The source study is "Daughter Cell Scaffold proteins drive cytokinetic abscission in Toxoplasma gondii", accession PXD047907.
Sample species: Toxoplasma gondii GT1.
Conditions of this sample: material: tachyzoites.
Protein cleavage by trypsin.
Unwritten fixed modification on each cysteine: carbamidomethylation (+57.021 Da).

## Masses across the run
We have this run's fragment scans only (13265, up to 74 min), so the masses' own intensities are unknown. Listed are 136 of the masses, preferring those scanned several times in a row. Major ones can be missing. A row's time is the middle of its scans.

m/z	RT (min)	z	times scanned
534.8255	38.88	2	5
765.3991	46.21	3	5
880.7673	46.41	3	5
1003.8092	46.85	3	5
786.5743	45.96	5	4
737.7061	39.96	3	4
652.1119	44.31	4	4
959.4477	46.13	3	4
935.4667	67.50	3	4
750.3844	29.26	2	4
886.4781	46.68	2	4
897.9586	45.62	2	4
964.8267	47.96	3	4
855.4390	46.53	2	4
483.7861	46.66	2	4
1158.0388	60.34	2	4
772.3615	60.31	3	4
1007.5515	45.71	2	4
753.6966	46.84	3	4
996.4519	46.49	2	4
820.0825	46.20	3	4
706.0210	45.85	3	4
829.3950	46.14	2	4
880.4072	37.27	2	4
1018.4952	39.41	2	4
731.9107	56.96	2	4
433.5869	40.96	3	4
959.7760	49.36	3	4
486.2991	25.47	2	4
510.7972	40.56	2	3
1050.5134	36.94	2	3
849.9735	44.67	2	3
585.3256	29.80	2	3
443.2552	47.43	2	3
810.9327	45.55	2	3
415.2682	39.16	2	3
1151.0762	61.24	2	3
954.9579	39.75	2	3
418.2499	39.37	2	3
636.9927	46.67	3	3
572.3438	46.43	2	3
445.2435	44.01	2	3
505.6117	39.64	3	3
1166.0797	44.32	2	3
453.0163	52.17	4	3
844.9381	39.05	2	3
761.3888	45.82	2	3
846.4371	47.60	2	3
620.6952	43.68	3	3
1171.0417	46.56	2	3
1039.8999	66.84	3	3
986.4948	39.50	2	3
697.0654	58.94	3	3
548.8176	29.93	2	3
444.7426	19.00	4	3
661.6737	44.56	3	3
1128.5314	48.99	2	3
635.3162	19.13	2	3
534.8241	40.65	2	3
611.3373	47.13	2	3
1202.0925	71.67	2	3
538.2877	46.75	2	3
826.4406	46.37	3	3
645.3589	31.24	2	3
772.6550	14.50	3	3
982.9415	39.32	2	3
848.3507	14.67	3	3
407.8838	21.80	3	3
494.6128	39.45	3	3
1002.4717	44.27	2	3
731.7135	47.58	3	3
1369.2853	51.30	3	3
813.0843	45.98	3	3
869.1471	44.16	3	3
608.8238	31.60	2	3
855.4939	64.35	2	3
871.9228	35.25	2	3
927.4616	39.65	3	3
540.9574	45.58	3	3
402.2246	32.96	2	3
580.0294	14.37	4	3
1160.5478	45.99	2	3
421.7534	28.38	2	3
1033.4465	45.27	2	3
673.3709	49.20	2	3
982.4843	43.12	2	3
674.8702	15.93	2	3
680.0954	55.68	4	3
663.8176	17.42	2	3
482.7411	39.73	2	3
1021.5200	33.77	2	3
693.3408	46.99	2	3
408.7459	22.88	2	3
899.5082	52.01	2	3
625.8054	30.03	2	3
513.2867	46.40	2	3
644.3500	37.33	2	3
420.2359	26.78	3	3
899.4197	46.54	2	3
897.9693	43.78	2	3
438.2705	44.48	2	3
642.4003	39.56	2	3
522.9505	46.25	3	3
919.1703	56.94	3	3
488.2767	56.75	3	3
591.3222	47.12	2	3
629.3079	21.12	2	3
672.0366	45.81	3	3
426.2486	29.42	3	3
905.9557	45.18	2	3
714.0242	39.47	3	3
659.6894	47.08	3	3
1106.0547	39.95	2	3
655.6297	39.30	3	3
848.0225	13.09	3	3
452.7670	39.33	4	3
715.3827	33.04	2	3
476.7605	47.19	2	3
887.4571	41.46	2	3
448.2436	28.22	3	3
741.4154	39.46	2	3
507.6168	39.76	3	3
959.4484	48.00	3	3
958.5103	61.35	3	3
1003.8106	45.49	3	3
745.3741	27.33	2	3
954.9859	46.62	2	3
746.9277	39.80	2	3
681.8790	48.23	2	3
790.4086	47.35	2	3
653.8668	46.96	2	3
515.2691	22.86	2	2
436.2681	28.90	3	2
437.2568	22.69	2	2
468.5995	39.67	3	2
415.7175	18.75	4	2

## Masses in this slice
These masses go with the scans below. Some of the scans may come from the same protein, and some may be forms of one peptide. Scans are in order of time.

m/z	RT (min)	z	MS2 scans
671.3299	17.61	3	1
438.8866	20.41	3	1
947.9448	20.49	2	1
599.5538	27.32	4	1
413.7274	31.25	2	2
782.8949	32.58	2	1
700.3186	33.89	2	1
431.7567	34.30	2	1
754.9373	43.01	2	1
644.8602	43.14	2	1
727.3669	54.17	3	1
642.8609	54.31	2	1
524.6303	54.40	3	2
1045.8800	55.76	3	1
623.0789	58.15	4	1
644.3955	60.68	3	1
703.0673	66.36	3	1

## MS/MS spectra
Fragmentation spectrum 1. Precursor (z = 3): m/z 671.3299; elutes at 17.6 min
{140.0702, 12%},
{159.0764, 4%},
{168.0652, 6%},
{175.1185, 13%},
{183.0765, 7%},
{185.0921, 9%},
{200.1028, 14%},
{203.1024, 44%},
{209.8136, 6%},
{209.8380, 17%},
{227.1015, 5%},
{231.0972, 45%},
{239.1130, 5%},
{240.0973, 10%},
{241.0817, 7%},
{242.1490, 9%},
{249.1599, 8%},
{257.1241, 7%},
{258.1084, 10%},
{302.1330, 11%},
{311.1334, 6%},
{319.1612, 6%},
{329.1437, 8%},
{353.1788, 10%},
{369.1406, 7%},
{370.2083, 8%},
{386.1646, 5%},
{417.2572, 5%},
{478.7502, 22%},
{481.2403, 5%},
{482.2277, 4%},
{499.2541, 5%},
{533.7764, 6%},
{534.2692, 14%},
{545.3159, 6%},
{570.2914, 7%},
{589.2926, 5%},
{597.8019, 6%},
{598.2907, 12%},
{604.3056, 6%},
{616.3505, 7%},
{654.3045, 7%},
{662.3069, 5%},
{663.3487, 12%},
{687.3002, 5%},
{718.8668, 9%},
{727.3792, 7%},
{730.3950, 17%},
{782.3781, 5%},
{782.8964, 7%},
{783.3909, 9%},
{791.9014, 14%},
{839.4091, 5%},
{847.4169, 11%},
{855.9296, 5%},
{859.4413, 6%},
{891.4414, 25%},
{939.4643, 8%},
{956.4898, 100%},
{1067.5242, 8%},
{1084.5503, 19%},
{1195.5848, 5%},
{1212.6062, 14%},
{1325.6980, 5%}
What each peak is: 175.1185 is y1 +R; 417.2572 is y3 +NK; 545.3159 is y4 +Q; 616.3505 is y5 +A; 730.3950 is y6 +N; 859.4413 is y7 +E; 956.4898 is y8 +P; 478.7502 is y8^2+; 1084.5503 is y9 +Q; 1212.6062 is y10 +Q; 1325.6980 is y11 +L; 663.3487 is y11^2+; 727.3792 is y12^2+ +Q; 791.9014 is y13^2+ +E; 855.9296 is y14^2+ +Q; 891.4414 is y15^2+ +A; 231.0972 is b2 +TE; 302.1330 is b3 +A; 687.3002 is b6 +QEQ; 939.4643 is y8-17; 1067.5242 is y9-17; 533.7764 is y9-18^2+; 534.2692 is y9-17^2+; 1195.5848 is y10-17; 597.8019 is y10-18^2+; 598.2907 is y10-17^2+; 718.8668 is y12-17^2+; 782.8964 is y13-18^2+; 783.3909 is y13-17^2+; 847.4169 is y14-17^2+; 203.1024 is a2; 200.1028 is AQ internal; 227.1015 is PE internal; 240.0973 is QE-18 internal; 242.1490 is QL internal; 257.1241 is QQ internal; 258.1084 is QE internal; 311.1334 is EAQ-18 internal; 329.1437 is EAQ internal; 370.2083 is QLQ internal; 386.1646 is QEQ internal; 499.2541 is QEQL internal
Top candidate: TEAQEQLQQPENAQNKR, 0.99
From: Uncharacterized protein (TGGT1_240220, S7W071)

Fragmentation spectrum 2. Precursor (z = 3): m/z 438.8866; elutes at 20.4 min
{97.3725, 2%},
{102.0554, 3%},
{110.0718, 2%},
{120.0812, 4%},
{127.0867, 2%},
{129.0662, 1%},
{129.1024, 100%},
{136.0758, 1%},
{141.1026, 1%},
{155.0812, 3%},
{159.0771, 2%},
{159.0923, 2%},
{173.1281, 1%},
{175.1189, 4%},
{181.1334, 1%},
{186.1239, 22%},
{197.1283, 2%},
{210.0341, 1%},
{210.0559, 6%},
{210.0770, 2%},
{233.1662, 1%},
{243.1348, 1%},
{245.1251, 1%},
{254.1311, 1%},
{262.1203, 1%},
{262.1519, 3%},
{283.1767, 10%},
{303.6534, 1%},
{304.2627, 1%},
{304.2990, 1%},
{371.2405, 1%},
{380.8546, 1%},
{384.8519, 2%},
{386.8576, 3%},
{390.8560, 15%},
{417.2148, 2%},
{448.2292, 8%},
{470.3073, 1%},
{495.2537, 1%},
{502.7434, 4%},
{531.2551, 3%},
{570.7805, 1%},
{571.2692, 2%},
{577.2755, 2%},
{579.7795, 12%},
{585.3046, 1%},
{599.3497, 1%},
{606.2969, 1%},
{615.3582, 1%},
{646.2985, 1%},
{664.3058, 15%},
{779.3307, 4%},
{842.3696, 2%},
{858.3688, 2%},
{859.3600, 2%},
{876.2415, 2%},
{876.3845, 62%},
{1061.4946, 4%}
What each peak is: no assignments
Top candidate: unassigned

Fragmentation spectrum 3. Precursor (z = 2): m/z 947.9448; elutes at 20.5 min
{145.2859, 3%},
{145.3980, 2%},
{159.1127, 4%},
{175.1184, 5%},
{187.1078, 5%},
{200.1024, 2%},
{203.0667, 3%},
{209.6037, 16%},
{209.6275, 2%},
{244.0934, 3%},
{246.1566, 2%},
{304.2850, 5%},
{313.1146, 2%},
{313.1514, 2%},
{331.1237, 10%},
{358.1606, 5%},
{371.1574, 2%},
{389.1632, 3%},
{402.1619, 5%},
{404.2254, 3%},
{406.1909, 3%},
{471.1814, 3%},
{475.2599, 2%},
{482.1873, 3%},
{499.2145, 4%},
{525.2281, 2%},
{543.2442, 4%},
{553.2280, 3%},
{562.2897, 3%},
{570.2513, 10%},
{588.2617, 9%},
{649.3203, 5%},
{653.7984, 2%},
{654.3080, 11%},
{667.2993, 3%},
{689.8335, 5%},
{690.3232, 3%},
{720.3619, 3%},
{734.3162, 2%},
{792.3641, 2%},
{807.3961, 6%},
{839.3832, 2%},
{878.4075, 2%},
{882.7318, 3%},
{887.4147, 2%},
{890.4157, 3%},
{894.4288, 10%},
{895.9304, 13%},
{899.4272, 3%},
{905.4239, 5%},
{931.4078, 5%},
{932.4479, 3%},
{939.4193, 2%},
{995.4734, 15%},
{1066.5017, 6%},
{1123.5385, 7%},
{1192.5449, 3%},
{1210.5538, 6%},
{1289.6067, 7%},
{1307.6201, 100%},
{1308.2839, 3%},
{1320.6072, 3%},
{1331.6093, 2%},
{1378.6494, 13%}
What each peak is: 175.1184 is y1 +R; 246.1566 is y2 +A; 404.2254 is y4 +SA; 475.2599 is y5 +A; 562.2897 is y6 +S; 649.3203 is y7 +S; 720.3619 is y8 +A; 807.3961 is y9 +S; 894.4288 is y10 +S; 995.4734 is y11 +T; 1066.5017 is y12 +A; 1123.5385 is y13 +G; 1210.5538 is y14 +S; 1307.6201 is y15 +P; 654.3080 is y15^2+; 1378.6494 is y16 +A; 689.8335 is y16^2+; 187.1078 is b2 +SV; 389.1632 is b4 +SD; 588.2617 is b6 +QA; 1192.5449 is y14-18; 1289.6067 is y15-18; 371.1574 is b4-18; 499.2145 is b5-18; 570.2513 is b6-18; 667.2993 is b7-18; 159.1127 is a2; 939.4193 is precursor-17^2+; 200.1024 is QA internal; 203.0667 is SD internal; 244.0934 is DQ internal; 313.1146 is SDQ-18 internal; 313.1514 is APSG internal; 331.1237 is SDQ internal; 402.1619 is SDQA internal
Top candidate: SVSDQAPSGATSSASSASAAR, 0.99
From: Uncharacterized protein (TGGT1_267660, S7UHV7)

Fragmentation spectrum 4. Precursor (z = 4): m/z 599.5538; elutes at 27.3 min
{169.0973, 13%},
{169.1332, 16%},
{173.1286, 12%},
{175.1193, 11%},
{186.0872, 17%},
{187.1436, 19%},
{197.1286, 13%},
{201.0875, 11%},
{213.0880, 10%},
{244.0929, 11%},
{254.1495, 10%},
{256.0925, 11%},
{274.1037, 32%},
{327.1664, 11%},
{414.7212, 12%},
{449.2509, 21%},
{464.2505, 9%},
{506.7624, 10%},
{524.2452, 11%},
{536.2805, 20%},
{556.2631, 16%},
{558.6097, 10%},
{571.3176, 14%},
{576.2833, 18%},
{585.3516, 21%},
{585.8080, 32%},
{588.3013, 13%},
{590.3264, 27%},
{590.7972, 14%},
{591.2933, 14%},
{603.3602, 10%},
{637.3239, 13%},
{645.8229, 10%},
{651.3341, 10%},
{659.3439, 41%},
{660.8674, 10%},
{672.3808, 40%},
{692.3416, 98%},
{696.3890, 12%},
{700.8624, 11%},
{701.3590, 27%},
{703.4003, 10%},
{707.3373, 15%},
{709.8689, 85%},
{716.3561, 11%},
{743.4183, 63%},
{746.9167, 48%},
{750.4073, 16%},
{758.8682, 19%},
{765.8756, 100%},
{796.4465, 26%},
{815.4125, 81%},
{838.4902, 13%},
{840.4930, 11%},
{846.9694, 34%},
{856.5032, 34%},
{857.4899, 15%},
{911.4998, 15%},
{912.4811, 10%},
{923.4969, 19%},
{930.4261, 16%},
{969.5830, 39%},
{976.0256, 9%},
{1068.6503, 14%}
What each peak is: 585.3516 is y6; 672.3808 is y7 +S; 743.4183 is y8 +A; 856.5032 is y9 +I; 969.5830 is y10 +L; 1068.6503 is y11 +V; 603.3602 is y12^2+ +H; 660.8674 is y13^2+ +D; 696.3890 is y14^2+ +A; 746.9167 is y15^2+ +T; 796.4465 is y16^2+ +V; 846.9694 is y17^2+ +T; 911.4998 is y18^2+ +E; 976.0256 is y19^2+ +E; 274.1037 is b3 +SAD; 838.4902 is y9-18; 256.0925 is b3-18; 244.0929 is ADG internal
Top candidate: SADGNEETVTADHVLIASGGRPAK, 0.99
From: Glutathione reductase (TGGT1_246920, S7WH14)

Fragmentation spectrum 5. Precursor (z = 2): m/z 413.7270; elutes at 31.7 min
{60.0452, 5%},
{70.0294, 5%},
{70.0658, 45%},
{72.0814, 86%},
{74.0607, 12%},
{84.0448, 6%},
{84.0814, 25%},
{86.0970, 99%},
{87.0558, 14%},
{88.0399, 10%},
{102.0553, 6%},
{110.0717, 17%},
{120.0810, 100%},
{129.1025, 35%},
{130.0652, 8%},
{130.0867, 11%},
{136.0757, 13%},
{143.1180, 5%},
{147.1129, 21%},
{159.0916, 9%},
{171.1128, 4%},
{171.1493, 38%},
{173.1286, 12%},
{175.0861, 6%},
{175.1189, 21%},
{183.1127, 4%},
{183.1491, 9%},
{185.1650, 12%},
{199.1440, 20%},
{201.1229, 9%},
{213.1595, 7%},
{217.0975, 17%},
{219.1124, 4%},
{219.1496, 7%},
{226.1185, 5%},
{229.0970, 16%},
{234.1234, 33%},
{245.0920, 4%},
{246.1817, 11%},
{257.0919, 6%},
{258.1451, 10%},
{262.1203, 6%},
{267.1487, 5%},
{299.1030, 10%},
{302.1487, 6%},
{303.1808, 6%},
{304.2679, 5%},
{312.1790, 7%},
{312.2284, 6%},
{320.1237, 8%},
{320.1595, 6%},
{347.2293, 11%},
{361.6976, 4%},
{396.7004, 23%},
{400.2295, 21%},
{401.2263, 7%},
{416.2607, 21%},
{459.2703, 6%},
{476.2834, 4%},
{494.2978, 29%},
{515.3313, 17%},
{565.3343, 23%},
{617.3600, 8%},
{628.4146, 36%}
What each peak is: 147.1129 is y1 +K; 246.1817 is y2 +V; 347.2293 is y3 +T; 494.2978 is y4 +F; 565.3343 is y5 +A; 262.1203 is b2 +NF; 129.1025 is y1-18; 130.0867 is y1-17; 476.2834 is y4-18; 245.0920 is b2-17; 87.0558 is a1; 234.1234 is a2; 302.1487 is AFT-18 internal; 320.1595 is AFT internal; 72.0814 is imm. V; 74.0607 is imm. T; 84.0814 is imm. K-17; 120.0810 is imm. F
Top candidate: NFAFTVK, 0.98
From: Glutathione reductase (TGGT1_246920, S7WH14)

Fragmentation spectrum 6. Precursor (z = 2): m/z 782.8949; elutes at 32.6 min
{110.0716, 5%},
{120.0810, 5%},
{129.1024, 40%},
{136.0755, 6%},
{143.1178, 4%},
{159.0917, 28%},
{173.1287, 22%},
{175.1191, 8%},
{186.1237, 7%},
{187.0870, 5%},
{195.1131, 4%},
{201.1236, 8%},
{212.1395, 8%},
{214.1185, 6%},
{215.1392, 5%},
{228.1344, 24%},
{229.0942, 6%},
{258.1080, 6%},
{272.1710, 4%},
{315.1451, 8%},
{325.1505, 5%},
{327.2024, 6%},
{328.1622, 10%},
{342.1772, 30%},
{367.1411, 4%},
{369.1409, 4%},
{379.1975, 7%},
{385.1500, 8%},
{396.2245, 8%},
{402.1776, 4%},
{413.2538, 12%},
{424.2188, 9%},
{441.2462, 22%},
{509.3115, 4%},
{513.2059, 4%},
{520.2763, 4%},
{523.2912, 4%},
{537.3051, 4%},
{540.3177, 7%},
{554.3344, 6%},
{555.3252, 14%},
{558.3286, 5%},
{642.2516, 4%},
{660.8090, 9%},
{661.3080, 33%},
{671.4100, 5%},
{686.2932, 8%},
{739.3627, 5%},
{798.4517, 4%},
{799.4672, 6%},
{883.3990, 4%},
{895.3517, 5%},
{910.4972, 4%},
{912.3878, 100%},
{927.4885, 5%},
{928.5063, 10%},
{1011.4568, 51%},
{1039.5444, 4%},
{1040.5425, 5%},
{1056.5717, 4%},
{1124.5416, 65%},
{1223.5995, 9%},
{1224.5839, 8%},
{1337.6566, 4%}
What each peak is: 175.1191 is y1 +R; 686.2932 is y5; 912.3878 is y7 +PE; 1011.4568 is y8 +V; 1124.5416 is y9 +I; 1223.5995 is y10 +V; 1337.6566 is y11 +N; 228.1344 is b2 +LN; 342.1772 is b3 +N; 441.2462 is b4 +V; 554.3344 is b5 +I; 325.1505 is b3-17; 424.2188 is b4-17; 537.3051 is b5-17; 413.2538 is a4; 186.1237 is NV-28 internal; 214.1185 is NV internal; 229.0942 is NN internal; 327.2024 is NVI internal; 328.1622 is NNV internal; 136.0755 is imm. Y
Top candidate: LNNVIVPETCSYR, 0.99
From: SGS domain-containing protein (TGGT1_305820, A0A125YLY4)

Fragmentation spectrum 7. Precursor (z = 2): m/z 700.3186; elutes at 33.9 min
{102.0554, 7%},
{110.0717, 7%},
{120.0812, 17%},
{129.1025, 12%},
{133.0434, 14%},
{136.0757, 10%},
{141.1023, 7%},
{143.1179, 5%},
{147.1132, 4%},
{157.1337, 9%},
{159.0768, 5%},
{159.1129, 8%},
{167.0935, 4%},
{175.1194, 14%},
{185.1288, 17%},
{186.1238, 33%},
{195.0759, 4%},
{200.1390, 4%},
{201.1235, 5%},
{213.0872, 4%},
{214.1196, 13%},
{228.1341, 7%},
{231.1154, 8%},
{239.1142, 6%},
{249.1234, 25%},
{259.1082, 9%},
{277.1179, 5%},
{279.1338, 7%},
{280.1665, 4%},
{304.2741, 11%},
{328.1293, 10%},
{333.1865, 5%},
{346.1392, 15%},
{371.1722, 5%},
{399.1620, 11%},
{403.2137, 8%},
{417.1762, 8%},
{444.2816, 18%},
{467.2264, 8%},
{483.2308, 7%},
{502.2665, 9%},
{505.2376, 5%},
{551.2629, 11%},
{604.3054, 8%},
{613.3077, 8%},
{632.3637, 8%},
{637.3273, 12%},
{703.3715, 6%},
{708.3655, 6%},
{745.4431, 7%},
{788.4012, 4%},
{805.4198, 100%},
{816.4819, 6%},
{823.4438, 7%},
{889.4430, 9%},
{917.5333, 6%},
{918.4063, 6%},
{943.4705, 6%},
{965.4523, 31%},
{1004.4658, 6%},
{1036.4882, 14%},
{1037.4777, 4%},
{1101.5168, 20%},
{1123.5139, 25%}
What each peak is: 175.1194 is y1 +R; 467.2264 is y3 +YE; 637.3273 is y5 +GL; 708.3655 is y6 +A; 805.4198 is y7 +P; 403.2137 is y7^2+; 965.4523 is y8 +C; 483.2308 is y8^2+; 1036.4882 is y9 +A; 1123.5139 is y10 +S; 277.1179 is b2 +EF; 788.4012 is y7-17; 259.1082 is b2-18; 346.1392 is b3-18; 417.1762 is b4-18; 102.0554 is a1; 249.1234 is a2; 159.0768 is SA internal; 502.2665 is PAGLY internal; 120.0812 is imm. F; 133.0434 is imm. C(cam); 136.0757 is imm. Y
Top candidate: EFSACPAGLYER, 0.99
From: Uncharacterized protein (TGGT1_265150, A0A125YKK2)

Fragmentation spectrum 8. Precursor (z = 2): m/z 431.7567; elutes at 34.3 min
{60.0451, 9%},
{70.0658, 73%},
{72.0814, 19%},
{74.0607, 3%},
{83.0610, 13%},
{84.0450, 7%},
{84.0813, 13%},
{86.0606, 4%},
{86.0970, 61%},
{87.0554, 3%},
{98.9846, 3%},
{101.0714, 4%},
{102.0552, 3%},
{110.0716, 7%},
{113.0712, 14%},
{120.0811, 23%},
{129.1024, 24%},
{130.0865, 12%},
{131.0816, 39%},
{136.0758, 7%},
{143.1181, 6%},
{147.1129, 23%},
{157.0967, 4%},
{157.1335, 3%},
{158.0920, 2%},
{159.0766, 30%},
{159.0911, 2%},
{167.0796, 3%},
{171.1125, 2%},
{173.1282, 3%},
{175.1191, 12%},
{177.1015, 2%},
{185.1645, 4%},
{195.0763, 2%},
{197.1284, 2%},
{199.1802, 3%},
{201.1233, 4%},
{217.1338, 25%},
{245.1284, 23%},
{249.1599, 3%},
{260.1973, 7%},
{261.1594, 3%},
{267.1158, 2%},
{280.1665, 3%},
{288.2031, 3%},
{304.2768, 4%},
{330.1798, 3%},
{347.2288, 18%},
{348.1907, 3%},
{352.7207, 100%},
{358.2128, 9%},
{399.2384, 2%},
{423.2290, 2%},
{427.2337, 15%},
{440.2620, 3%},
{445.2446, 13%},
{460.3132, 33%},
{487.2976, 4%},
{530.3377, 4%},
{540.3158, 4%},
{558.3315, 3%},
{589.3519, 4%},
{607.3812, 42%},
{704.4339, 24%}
What each peak is: 147.1129 is y1 +K; 260.1973 is y2 +L; 347.2288 is y3 +S; 460.3132 is y4 +L; 607.3812 is y5 +F; 704.4339 is y6 +P; 352.7207 is y6^2+; 159.0766 is b2 +AS; 129.1024 is y1-18; 130.0865 is y1-17; 131.0816 is a2; 173.1282 is LS-28 internal; 201.1233 is LS internal; 217.1338 is PF-28 internal; 245.1284 is PF internal; 261.1594 is FL internal; 330.1798 is FLS-18 internal; 348.1907 is FLS internal; 358.2128 is PFL internal; 445.2446 is SPFL internal; 558.3315 is PFLSL internal; 60.0451 is imm. S; 70.0658 is imm. P; 84.0813 is imm. K-17; 86.0970 is imm. L/I; 120.0811 is imm. F
Top candidate: ASPFLSLK, 0.99
From: Sarcalumenin/eps15 family protein (TGGT1_231210, S7V2M1)

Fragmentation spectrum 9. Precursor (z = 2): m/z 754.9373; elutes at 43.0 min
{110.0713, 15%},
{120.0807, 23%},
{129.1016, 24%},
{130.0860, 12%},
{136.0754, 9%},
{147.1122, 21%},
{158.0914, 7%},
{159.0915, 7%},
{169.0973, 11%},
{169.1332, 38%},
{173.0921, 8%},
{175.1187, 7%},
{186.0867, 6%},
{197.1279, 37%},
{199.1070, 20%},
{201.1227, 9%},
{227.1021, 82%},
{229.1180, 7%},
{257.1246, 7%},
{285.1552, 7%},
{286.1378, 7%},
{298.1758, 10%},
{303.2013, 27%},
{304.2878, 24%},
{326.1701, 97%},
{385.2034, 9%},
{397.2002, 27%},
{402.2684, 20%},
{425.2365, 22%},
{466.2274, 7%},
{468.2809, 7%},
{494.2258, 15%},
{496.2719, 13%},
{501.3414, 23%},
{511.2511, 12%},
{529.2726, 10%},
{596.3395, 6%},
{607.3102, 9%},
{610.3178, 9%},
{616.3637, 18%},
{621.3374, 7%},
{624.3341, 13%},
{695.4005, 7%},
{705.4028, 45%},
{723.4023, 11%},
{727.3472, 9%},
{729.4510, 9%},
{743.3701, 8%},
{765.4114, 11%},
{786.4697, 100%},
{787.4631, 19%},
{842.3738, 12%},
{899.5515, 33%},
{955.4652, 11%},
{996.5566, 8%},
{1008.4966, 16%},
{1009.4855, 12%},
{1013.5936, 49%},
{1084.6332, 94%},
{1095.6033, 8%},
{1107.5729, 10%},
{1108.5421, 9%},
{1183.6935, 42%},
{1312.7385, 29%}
What each peak is: 147.1122 is y1 +K; 303.2013 is y3 +GV; 402.2684 is y4 +V; 501.3414 is y5 +V; 616.3637 is y6 +D; 729.4510 is y7 +L; 786.4697 is y8 +G; 899.5515 is y9 +L; 1013.5936 is y10 +N; 1084.6332 is y11 +A; 1183.6935 is y12 +V; 1312.7385 is y13 +E; 705.4028 is y14^2+ +P; 197.1279 is b2 +VP; 326.1701 is b3 +E; 425.2365 is b4 +V; 496.2719 is b5 +A; 610.3178 is b6 +N; 723.4023 is b7 +L; 129.1016 is y1-18; 130.0860 is y1-17; 169.1332 is a2; 298.1758 is a3; 468.2809 is a5; 158.0914 is AN-28 internal; 186.0867 is AN internal; 199.1070 is PE-28 internal; 201.1227 is EV-28 internal; 227.1021 is PE internal; 229.1180 is EV internal; 285.1552 is VAN internal; 286.1378 is GLD internal; 385.2034 is GLDV internal; 511.2511 is PEVAN internal; 624.3341 is PEVANL internal
Top candidate: VPEVANLGLDVVGVK, 0.99
From: Glutathione reductase (TGGT1_246920, S7WH14)

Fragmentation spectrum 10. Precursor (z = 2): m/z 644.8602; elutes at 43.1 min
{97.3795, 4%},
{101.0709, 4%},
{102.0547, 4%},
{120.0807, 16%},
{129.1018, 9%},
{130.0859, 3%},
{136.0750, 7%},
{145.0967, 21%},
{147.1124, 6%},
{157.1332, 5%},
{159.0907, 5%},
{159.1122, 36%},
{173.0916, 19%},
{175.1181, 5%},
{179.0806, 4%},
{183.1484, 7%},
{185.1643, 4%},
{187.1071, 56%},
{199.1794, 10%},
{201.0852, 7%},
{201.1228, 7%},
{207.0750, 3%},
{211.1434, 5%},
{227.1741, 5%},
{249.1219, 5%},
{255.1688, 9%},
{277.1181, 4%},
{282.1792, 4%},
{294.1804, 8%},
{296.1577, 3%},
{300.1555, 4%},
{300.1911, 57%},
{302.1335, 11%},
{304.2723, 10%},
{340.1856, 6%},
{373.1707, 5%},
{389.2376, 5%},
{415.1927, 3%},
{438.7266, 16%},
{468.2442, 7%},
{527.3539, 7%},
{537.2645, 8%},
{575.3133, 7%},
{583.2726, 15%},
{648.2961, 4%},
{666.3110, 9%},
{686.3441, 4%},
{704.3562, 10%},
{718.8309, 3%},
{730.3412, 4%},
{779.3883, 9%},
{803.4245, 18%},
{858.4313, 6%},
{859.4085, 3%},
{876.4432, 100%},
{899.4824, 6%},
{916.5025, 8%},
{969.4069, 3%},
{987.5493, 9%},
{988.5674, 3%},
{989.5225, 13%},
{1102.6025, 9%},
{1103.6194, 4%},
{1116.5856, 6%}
What each peak is: 147.1124 is y1 +K; 294.1804 is y2 +F; 537.2645 is y4 +QD; 666.3110 is y5 +E; 779.3883 is y6 +L; 876.4432 is y7 +P; 438.7266 is y7^2+; 989.5225 is y8 +L; 1102.6025 is y9 +L; 187.1071 is b2 +SV; 300.1911 is b3 +L; 129.1018 is y1-18; 130.0859 is y1-17; 648.2961 is y5-18; 858.4313 is y7-18; 282.1792 is b3-18; 159.1122 is a2; 183.1484 is LP-28 internal; 199.1794 is LL-28 internal; 211.1434 is LP internal; 227.1741 is LL internal; 340.1856 is PLE internal; 468.2442 is PLEQ internal; 583.2726 is PLEQD internal; 730.3412 is PLEQDF internal; 101.0709 is imm. Q; 102.0547 is imm. E; 120.0807 is imm. F
Top candidate: SVLLPLEQDFK, 0.99
From: Sarcalumenin/eps15 family protein (TGGT1_231210, S7V2M1)
Probably mixed in: TAEAIVEWIEK, charge 2, m/z 644.84; its peaks: 173.0916 is b2; 302.1335 is b3; 373.1707 is b4; 389.2376 is y3; 575.3133 is y4; 704.3562 is y5; 803.4245 is y6; 987.5493 is y8; 1116.5856 is y9

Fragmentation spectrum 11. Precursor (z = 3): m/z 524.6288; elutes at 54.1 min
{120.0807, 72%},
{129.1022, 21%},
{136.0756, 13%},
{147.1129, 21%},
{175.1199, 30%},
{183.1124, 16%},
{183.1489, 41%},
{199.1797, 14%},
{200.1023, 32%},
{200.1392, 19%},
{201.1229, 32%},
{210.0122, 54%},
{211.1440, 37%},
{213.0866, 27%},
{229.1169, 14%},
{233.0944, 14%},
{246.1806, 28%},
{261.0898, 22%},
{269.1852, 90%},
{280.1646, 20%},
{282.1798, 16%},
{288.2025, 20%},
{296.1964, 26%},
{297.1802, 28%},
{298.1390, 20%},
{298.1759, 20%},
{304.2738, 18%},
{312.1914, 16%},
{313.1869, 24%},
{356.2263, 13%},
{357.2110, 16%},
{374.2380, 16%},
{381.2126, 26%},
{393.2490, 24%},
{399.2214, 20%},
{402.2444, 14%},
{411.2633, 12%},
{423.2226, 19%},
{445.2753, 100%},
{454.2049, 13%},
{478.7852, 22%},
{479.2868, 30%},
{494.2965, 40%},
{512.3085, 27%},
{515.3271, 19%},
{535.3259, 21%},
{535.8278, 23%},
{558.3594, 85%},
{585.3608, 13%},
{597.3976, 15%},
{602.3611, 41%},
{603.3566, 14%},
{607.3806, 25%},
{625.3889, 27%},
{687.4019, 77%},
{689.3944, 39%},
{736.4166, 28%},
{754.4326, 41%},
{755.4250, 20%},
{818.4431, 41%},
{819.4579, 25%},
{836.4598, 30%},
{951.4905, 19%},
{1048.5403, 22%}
What each peak is: 147.1129 is y1 +K; 246.1806 is y2 +V; 374.2380 is y3 +Q; 445.2753 is y4 +A; 558.3594 is y5 +I; 687.4019 is y6 +E; 818.4431 is y7 +M; 312.1914 is b3 +TPL; 399.2214 is b4 +S; 512.3085 is b5 +L; 625.3889 is b6 +L; 754.4326 is b7 +E; 129.1022 is y1-18; 356.2263 is y3-18; 357.2110 is y3-17; 381.2126 is b4-18; 494.2965 is b5-18; 607.3806 is b6-18; 736.4166 is b7-18; 597.3976 is a6; 280.1646 is PLS-18 internal; 298.1759 is PLS internal; 313.1869 is IAQ internal
Top candidate: TPLSLLEMEIAQVK, 0.99
From: Uncharacterized protein (TGGT1_265150, A0A125YKK2)

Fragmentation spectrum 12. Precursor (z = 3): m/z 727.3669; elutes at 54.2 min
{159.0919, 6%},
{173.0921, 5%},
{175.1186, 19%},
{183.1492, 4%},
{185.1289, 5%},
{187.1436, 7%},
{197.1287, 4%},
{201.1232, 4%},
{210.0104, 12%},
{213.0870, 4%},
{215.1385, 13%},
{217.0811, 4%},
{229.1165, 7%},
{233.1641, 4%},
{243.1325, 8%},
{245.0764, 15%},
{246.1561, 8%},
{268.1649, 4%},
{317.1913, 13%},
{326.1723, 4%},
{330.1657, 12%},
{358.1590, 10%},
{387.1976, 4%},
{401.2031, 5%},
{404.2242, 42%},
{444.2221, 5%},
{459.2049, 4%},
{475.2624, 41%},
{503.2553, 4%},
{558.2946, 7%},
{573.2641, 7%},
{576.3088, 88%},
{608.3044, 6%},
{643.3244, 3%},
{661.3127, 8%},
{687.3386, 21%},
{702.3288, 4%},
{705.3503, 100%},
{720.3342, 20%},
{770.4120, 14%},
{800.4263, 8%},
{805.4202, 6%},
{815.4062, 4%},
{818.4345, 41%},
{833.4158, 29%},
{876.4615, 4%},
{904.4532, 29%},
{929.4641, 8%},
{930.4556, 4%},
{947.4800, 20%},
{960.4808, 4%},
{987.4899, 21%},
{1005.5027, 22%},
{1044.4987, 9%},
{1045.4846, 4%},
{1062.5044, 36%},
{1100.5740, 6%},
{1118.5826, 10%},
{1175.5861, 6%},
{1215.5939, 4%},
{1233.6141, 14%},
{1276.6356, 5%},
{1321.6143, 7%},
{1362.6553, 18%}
What each peak is: 175.1186 is y1 +R; 246.1561 is y2 +A; 317.1913 is y3 +A; 404.2242 is y4 +S; 475.2624 is y5 +A; 576.3088 is y6 +T; 705.3503 is y7 +E; 818.4345 is y8 +L; 947.4800 is y9 +E; 1062.5044 is y10 +D; 1175.5861 is y11 +L; 1276.6356 is y12 +T; 444.2221 is b3 +KWE; 573.2641 is b4 +E; 720.3342 is b5 +F; 833.4158 is b6 +L; 904.4532 is b7 +A; 1005.5027 is b8 +T; 503.2553 is b8^2+; 1118.5826 is b9 +L; 1233.6141 is b10 +D; 1362.6553 is b11 +E; 387.1976 is y4-17; 558.2946 is y6-18; 687.3386 is y7-18; 800.4263 is y8-18; 929.4641 is y9-18; 930.4556 is y9-17; 1044.4987 is y10-18; 1045.4846 is y10-17; 702.3288 is b5-18; 815.4062 is b6-18; 987.4899 is b8-18; 1100.5740 is b9-18; 1215.5939 is b10-18; 608.3044 is b10-18^2+; 805.4202 is a6; 876.4615 is a7; 173.0921 is AT internal; 185.1289 is LA internal; 187.1436 is TL-28 internal; 197.1287 is TL-18 internal; 201.1232 is LD-28 internal; 215.1385 is TL internal; 217.0811 is DE-28 internal; 229.1165 is LD internal; 243.1325 is EL internal; 245.0764 is DE internal; 330.1657 is TLD internal; 358.1590 is LDE internal; 401.2031 is ATLD internal; 459.2049 is TLDE internal; 159.0919 is imm. W
Top candidate: KWEEFLATLDELETASAAR, 0.99
From: Uncharacterized protein (TGGT1_265150, A0A125YKK2)

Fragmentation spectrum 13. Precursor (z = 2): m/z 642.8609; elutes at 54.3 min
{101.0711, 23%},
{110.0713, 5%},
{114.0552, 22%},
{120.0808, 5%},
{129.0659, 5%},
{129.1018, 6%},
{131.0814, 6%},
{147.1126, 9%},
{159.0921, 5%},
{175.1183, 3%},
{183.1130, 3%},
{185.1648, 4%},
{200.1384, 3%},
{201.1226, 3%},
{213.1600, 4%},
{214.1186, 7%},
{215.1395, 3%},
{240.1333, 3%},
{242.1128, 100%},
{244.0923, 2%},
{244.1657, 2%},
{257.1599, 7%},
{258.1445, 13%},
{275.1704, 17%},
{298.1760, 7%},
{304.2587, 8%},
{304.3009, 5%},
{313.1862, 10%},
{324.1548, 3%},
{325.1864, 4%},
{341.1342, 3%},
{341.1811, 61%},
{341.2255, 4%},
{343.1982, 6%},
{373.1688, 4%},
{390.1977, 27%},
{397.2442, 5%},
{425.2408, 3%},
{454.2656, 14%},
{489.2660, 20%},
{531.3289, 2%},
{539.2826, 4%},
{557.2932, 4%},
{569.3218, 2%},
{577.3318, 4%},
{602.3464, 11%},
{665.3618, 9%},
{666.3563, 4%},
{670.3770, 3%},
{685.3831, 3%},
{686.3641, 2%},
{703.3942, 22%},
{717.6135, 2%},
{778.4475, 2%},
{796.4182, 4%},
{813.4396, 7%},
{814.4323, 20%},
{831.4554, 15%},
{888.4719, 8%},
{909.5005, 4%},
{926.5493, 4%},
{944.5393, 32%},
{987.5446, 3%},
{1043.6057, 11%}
What each peak is: 147.1126 is y1 +K; 275.1704 is y2 +Q; 390.1977 is y3 +D; 489.2660 is y4 +V; 602.3464 is y5 +L; 703.3942 is y6 +T; 831.4554 is y7 +Q; 944.5393 is y8 +L; 1043.6057 is y9 +V; 114.0552 is b1 +[Acetyl]-A; 242.1128 is b2 +Q; 341.1811 is b3 +V; 454.2656 is b4 +L; 129.1018 is y1-18; 257.1599 is y2-18; 258.1445 is y2-17; 373.1688 is y3-17; 685.3831 is y6-18; 686.3641 is y6-17; 343.1982 is y6-18^2+; 813.4396 is y7-18; 814.4323 is y7-17; 577.3318 is y10-18^2+; 324.1548 is b3-17; 665.3618 is b6-18; 778.4475 is b7-18; 214.1186 is a2; 313.1862 is a3; 185.1648 is VL-28 internal; 213.1600 is VL internal; 215.1395 is TL internal; 244.0923 is DQ internal; 101.0711 is imm. Q
Top candidate: [Acetyl]-AQVLQTLVDQK, 0.99
From: U6 snRNA-associated Sm-like protein LSm8 (LSM8, S7WJL9)

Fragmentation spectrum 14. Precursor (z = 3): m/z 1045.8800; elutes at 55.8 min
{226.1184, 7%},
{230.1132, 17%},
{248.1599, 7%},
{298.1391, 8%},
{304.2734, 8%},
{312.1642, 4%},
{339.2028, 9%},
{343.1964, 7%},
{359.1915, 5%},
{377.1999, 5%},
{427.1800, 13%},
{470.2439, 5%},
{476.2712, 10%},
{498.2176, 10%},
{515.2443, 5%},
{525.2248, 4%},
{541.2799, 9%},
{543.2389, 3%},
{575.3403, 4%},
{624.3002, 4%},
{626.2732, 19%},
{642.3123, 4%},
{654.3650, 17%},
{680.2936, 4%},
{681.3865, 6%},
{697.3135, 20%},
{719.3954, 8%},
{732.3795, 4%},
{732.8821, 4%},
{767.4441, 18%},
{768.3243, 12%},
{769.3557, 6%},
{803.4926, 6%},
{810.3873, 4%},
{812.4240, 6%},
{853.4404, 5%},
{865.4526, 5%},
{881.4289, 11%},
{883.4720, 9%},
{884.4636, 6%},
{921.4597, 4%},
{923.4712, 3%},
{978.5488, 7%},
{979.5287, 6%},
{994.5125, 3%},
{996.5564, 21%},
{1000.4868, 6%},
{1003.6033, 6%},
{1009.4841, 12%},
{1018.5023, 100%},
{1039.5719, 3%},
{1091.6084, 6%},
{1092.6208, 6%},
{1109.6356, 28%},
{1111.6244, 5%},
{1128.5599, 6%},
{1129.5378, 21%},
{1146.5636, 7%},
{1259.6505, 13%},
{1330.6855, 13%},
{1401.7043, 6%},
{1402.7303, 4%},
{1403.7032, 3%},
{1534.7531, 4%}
What each peak is: 248.1599 is y2 +TK; 377.1999 is y3 +E; 476.2712 is y4 +V; 575.3403 is y5 +V; 719.3954 is y7 +GS; 921.4597 is y9 +SD; 1018.5023 is y10 +P; 1146.5636 is y11 +Q; 1259.6505 is y12 +L; 1330.6855 is y13 +A; 1401.7043 is y14 +A; 230.1132 is b2 +TQ; 343.1964 is b3 +I; 681.3865 is b6 +PQL; 812.4240 is b7 +M; 883.4720 is b8 +A; 996.5564 is b9 +L; 1109.6356 is b10 +I; 359.1915 is y3-18; 1000.4868 is y10-18; 1128.5599 is y11-18; 1129.5378 is y11-17; 865.4526 is b8-18; 978.5488 is b9-18; 979.5287 is b9-17; 1092.6208 is b10-17; 226.1184 is PQ internal; 298.1391 is PAE internal; 339.2028 is QIP internal; 427.1800 is PAEE internal; 470.2439 is PQLM internal; 498.2176 is PAEEA internal; 541.2799 is PQLMA internal; 543.2389 is PSDGSV internal; 626.2732 is PAEEAQ internal; 654.3650 is PQLMAL internal
Top candidate: TQIPQLMALIPAEEAQAALQPSDGSVVETK, 0.99
From: Sarcalumenin/eps15 family protein (TGGT1_231210, S7V2M1)

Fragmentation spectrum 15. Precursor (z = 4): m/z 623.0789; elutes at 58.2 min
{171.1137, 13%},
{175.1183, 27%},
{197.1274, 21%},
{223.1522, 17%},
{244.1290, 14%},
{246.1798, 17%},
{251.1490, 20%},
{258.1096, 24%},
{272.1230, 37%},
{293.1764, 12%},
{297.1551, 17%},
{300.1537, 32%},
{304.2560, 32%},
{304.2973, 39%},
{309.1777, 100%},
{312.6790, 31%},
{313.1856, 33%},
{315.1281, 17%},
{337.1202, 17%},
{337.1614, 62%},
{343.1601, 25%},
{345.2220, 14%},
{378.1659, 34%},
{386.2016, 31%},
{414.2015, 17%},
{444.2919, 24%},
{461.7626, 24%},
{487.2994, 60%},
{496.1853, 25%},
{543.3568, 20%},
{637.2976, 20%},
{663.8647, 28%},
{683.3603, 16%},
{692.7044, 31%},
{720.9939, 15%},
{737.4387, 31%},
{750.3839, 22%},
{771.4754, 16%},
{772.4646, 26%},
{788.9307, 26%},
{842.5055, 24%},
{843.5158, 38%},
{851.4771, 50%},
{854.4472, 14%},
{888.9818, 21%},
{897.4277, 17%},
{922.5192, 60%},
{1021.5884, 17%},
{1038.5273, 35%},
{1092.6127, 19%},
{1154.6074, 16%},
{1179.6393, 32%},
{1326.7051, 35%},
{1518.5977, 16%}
What each peak is: 175.1183 is y1 +R; 487.2994 is y4 +AQL; 312.6790 is y5^2+ +H; 737.4387 is y6 +L; 851.4771 is y7 +N; 922.5192 is y8 +A; 461.7626 is y8^2+; 1021.5884 is y9 +V; 1092.6127 is y10 +A; 1179.6393 is y11 +S; 1326.7051 is y12 +F; 663.8647 is y12^2+; 788.9307 is y14^2+ +HL; 888.9818 is y16^2+ +AE; 692.7044 is y19^3+ +ADL; 258.1096 is b3 +AAD; 315.1281 is b4 +G; 414.2015 is b5 +V; 386.2016 is a5; 272.1230 is DGV internal; 300.1537 is ADL internal; 313.1856 is AQL internal; 337.1614 is HAQ internal; 343.1601 is ADGV internal
Top candidate: AADGVADLAEHLFSAVANLHAQLR, 0.99
From: Uncharacterized protein (TGGT1_240220, S7W071)

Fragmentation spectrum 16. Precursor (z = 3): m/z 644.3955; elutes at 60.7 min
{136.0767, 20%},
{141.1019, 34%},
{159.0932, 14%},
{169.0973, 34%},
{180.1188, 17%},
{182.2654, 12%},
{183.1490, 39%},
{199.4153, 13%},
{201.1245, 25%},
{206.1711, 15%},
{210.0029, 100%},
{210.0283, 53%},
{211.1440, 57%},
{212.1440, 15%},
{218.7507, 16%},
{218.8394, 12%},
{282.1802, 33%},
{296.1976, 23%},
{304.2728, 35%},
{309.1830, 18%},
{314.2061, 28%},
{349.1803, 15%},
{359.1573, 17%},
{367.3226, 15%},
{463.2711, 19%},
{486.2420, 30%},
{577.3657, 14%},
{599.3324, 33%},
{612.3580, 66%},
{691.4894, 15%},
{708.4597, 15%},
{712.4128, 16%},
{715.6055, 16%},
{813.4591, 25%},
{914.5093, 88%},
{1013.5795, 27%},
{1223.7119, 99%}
What each peak is: 349.1803 is y3 +SSR; 486.2420 is y4 +H; 599.3324 is y5 +L; 712.4128 is y6 +I; 813.4591 is y7 +T; 914.5093 is y8 +T; 1013.5795 is y9 +V; 1223.7119 is y11 +PL; 612.3580 is y11^2+; 169.0973 is b2 +AP; 282.1802 is b3 +L; 708.4597 is b7; 577.3657 is b6-18; 141.1019 is a2; 183.1490 is PL-28 internal; 201.1245 is LS internal; 211.1440 is PL internal; 296.1976 is LLS-18 internal; 314.2061 is LLS internal
Top candidate: APLLSLLPLVTTILHSSR, 0.99
From: Uncharacterized protein (TGGT1_267660, S7UHV7)

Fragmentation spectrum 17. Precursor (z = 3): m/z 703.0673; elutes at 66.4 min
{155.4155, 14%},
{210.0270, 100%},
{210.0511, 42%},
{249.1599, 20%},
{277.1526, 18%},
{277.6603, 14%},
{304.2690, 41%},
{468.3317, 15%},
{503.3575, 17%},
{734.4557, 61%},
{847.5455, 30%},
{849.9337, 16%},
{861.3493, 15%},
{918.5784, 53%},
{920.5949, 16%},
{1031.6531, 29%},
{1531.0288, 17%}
What each peak is: 734.4557 is y6; 847.5455 is y7 +L; 918.5784 is y8 +A; 1031.6531 is y9 +I; 277.1526 is b2 +IY; 249.1599 is a2
Top candidate: IYSVDAAVEQIALGLYLIR, 0.90
From: U6 snRNA-associated Sm-like protein LSm8 (LSM8, S7WJL9)

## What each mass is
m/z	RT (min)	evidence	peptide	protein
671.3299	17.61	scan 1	TEAQEQLQQPENAQNKR	Uncharacterized protein (S7W071)
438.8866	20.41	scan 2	unknown	-
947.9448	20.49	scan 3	SVSDQAPSGATSSASSASAAR	Uncharacterized protein (S7UHV7)
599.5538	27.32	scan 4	SADGNEETVTADHVLIASGGRPAK	Glutathione reductase (S7WH14)
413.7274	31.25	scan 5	NFAFTVK	Glutathione reductase (S7WH14)
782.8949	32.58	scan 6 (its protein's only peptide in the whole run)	LNNVIVPETCSYR	SGS domain-containing protein (A0A125YLY4) (rests on one peptide)
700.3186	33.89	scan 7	EFSACPAGLYER	Uncharacterized protein (A0A125YKK2)
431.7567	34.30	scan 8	ASPFLSLK	Sarcalumenin/eps15 family protein (S7V2M1)
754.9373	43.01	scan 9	VPEVANLGLDVVGVK	Glutathione reductase (S7WH14)
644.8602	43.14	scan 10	SVLLPLEQDFK	Sarcalumenin/eps15 family protein (S7V2M1)
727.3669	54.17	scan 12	KWEEFLATLDELETASAAR	Uncharacterized protein (A0A125YKK2)
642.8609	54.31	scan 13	[Acetyl]-AQVLQTLVDQK	LSM8
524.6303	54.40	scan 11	TPLSLLEMEIAQVK	Uncharacterized protein (A0A125YKK2)
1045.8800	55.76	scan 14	TQIPQLMALIPAEEAQAALQPSDGSVVETK	Sarcalumenin/eps15 family protein (S7V2M1)
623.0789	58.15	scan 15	AADGVADLAEHLFSAVANLHAQLR	Uncharacterized protein (S7W071)
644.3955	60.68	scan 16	APLLSLLPLVTTILHSSR	Uncharacterized protein (S7UHV7)
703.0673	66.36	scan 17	IYSVDAAVEQIALGLYLIR	LSM8

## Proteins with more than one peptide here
- Scans 1 and 15: 2 peptides of Uncharacterized protein (TGGT1_240220, S7W071). These scans cover residues 552-575 and 959-975 of its 1539 residues.
- Scans 3 and 16: 2 peptides of Uncharacterized protein (TGGT1_267660, S7UHV7). These scans cover residues 808-846 of its 1563 residues.
- Scans 4, 5 and 9: 3 peptides of Glutathione reductase (TGGT1_246920, S7WH14). These scans cover residues 76-82, 144-167 and 287-301 of its 487 residues.
- Scans 7, 11 and 12: 3 peptides of Uncharacterized protein (TGGT1_265150, A0A125YKK2). These scans cover residues 22-40, 120-133 and 190-201 of its 477 residues.
- Scans 8, 10 and 14: 3 peptides of Sarcalumenin/eps15 family protein (TGGT1_231210, S7V2M1). These scans cover residues 34-44 and 389-426 of its 594 residues.
- Scans 13 and 17: 2 peptides of U6 snRNA-associated Sm-like protein LSm8 (LSM8, S7WJL9). These scans cover residues 2-12 and 45-63 of its 129 residues.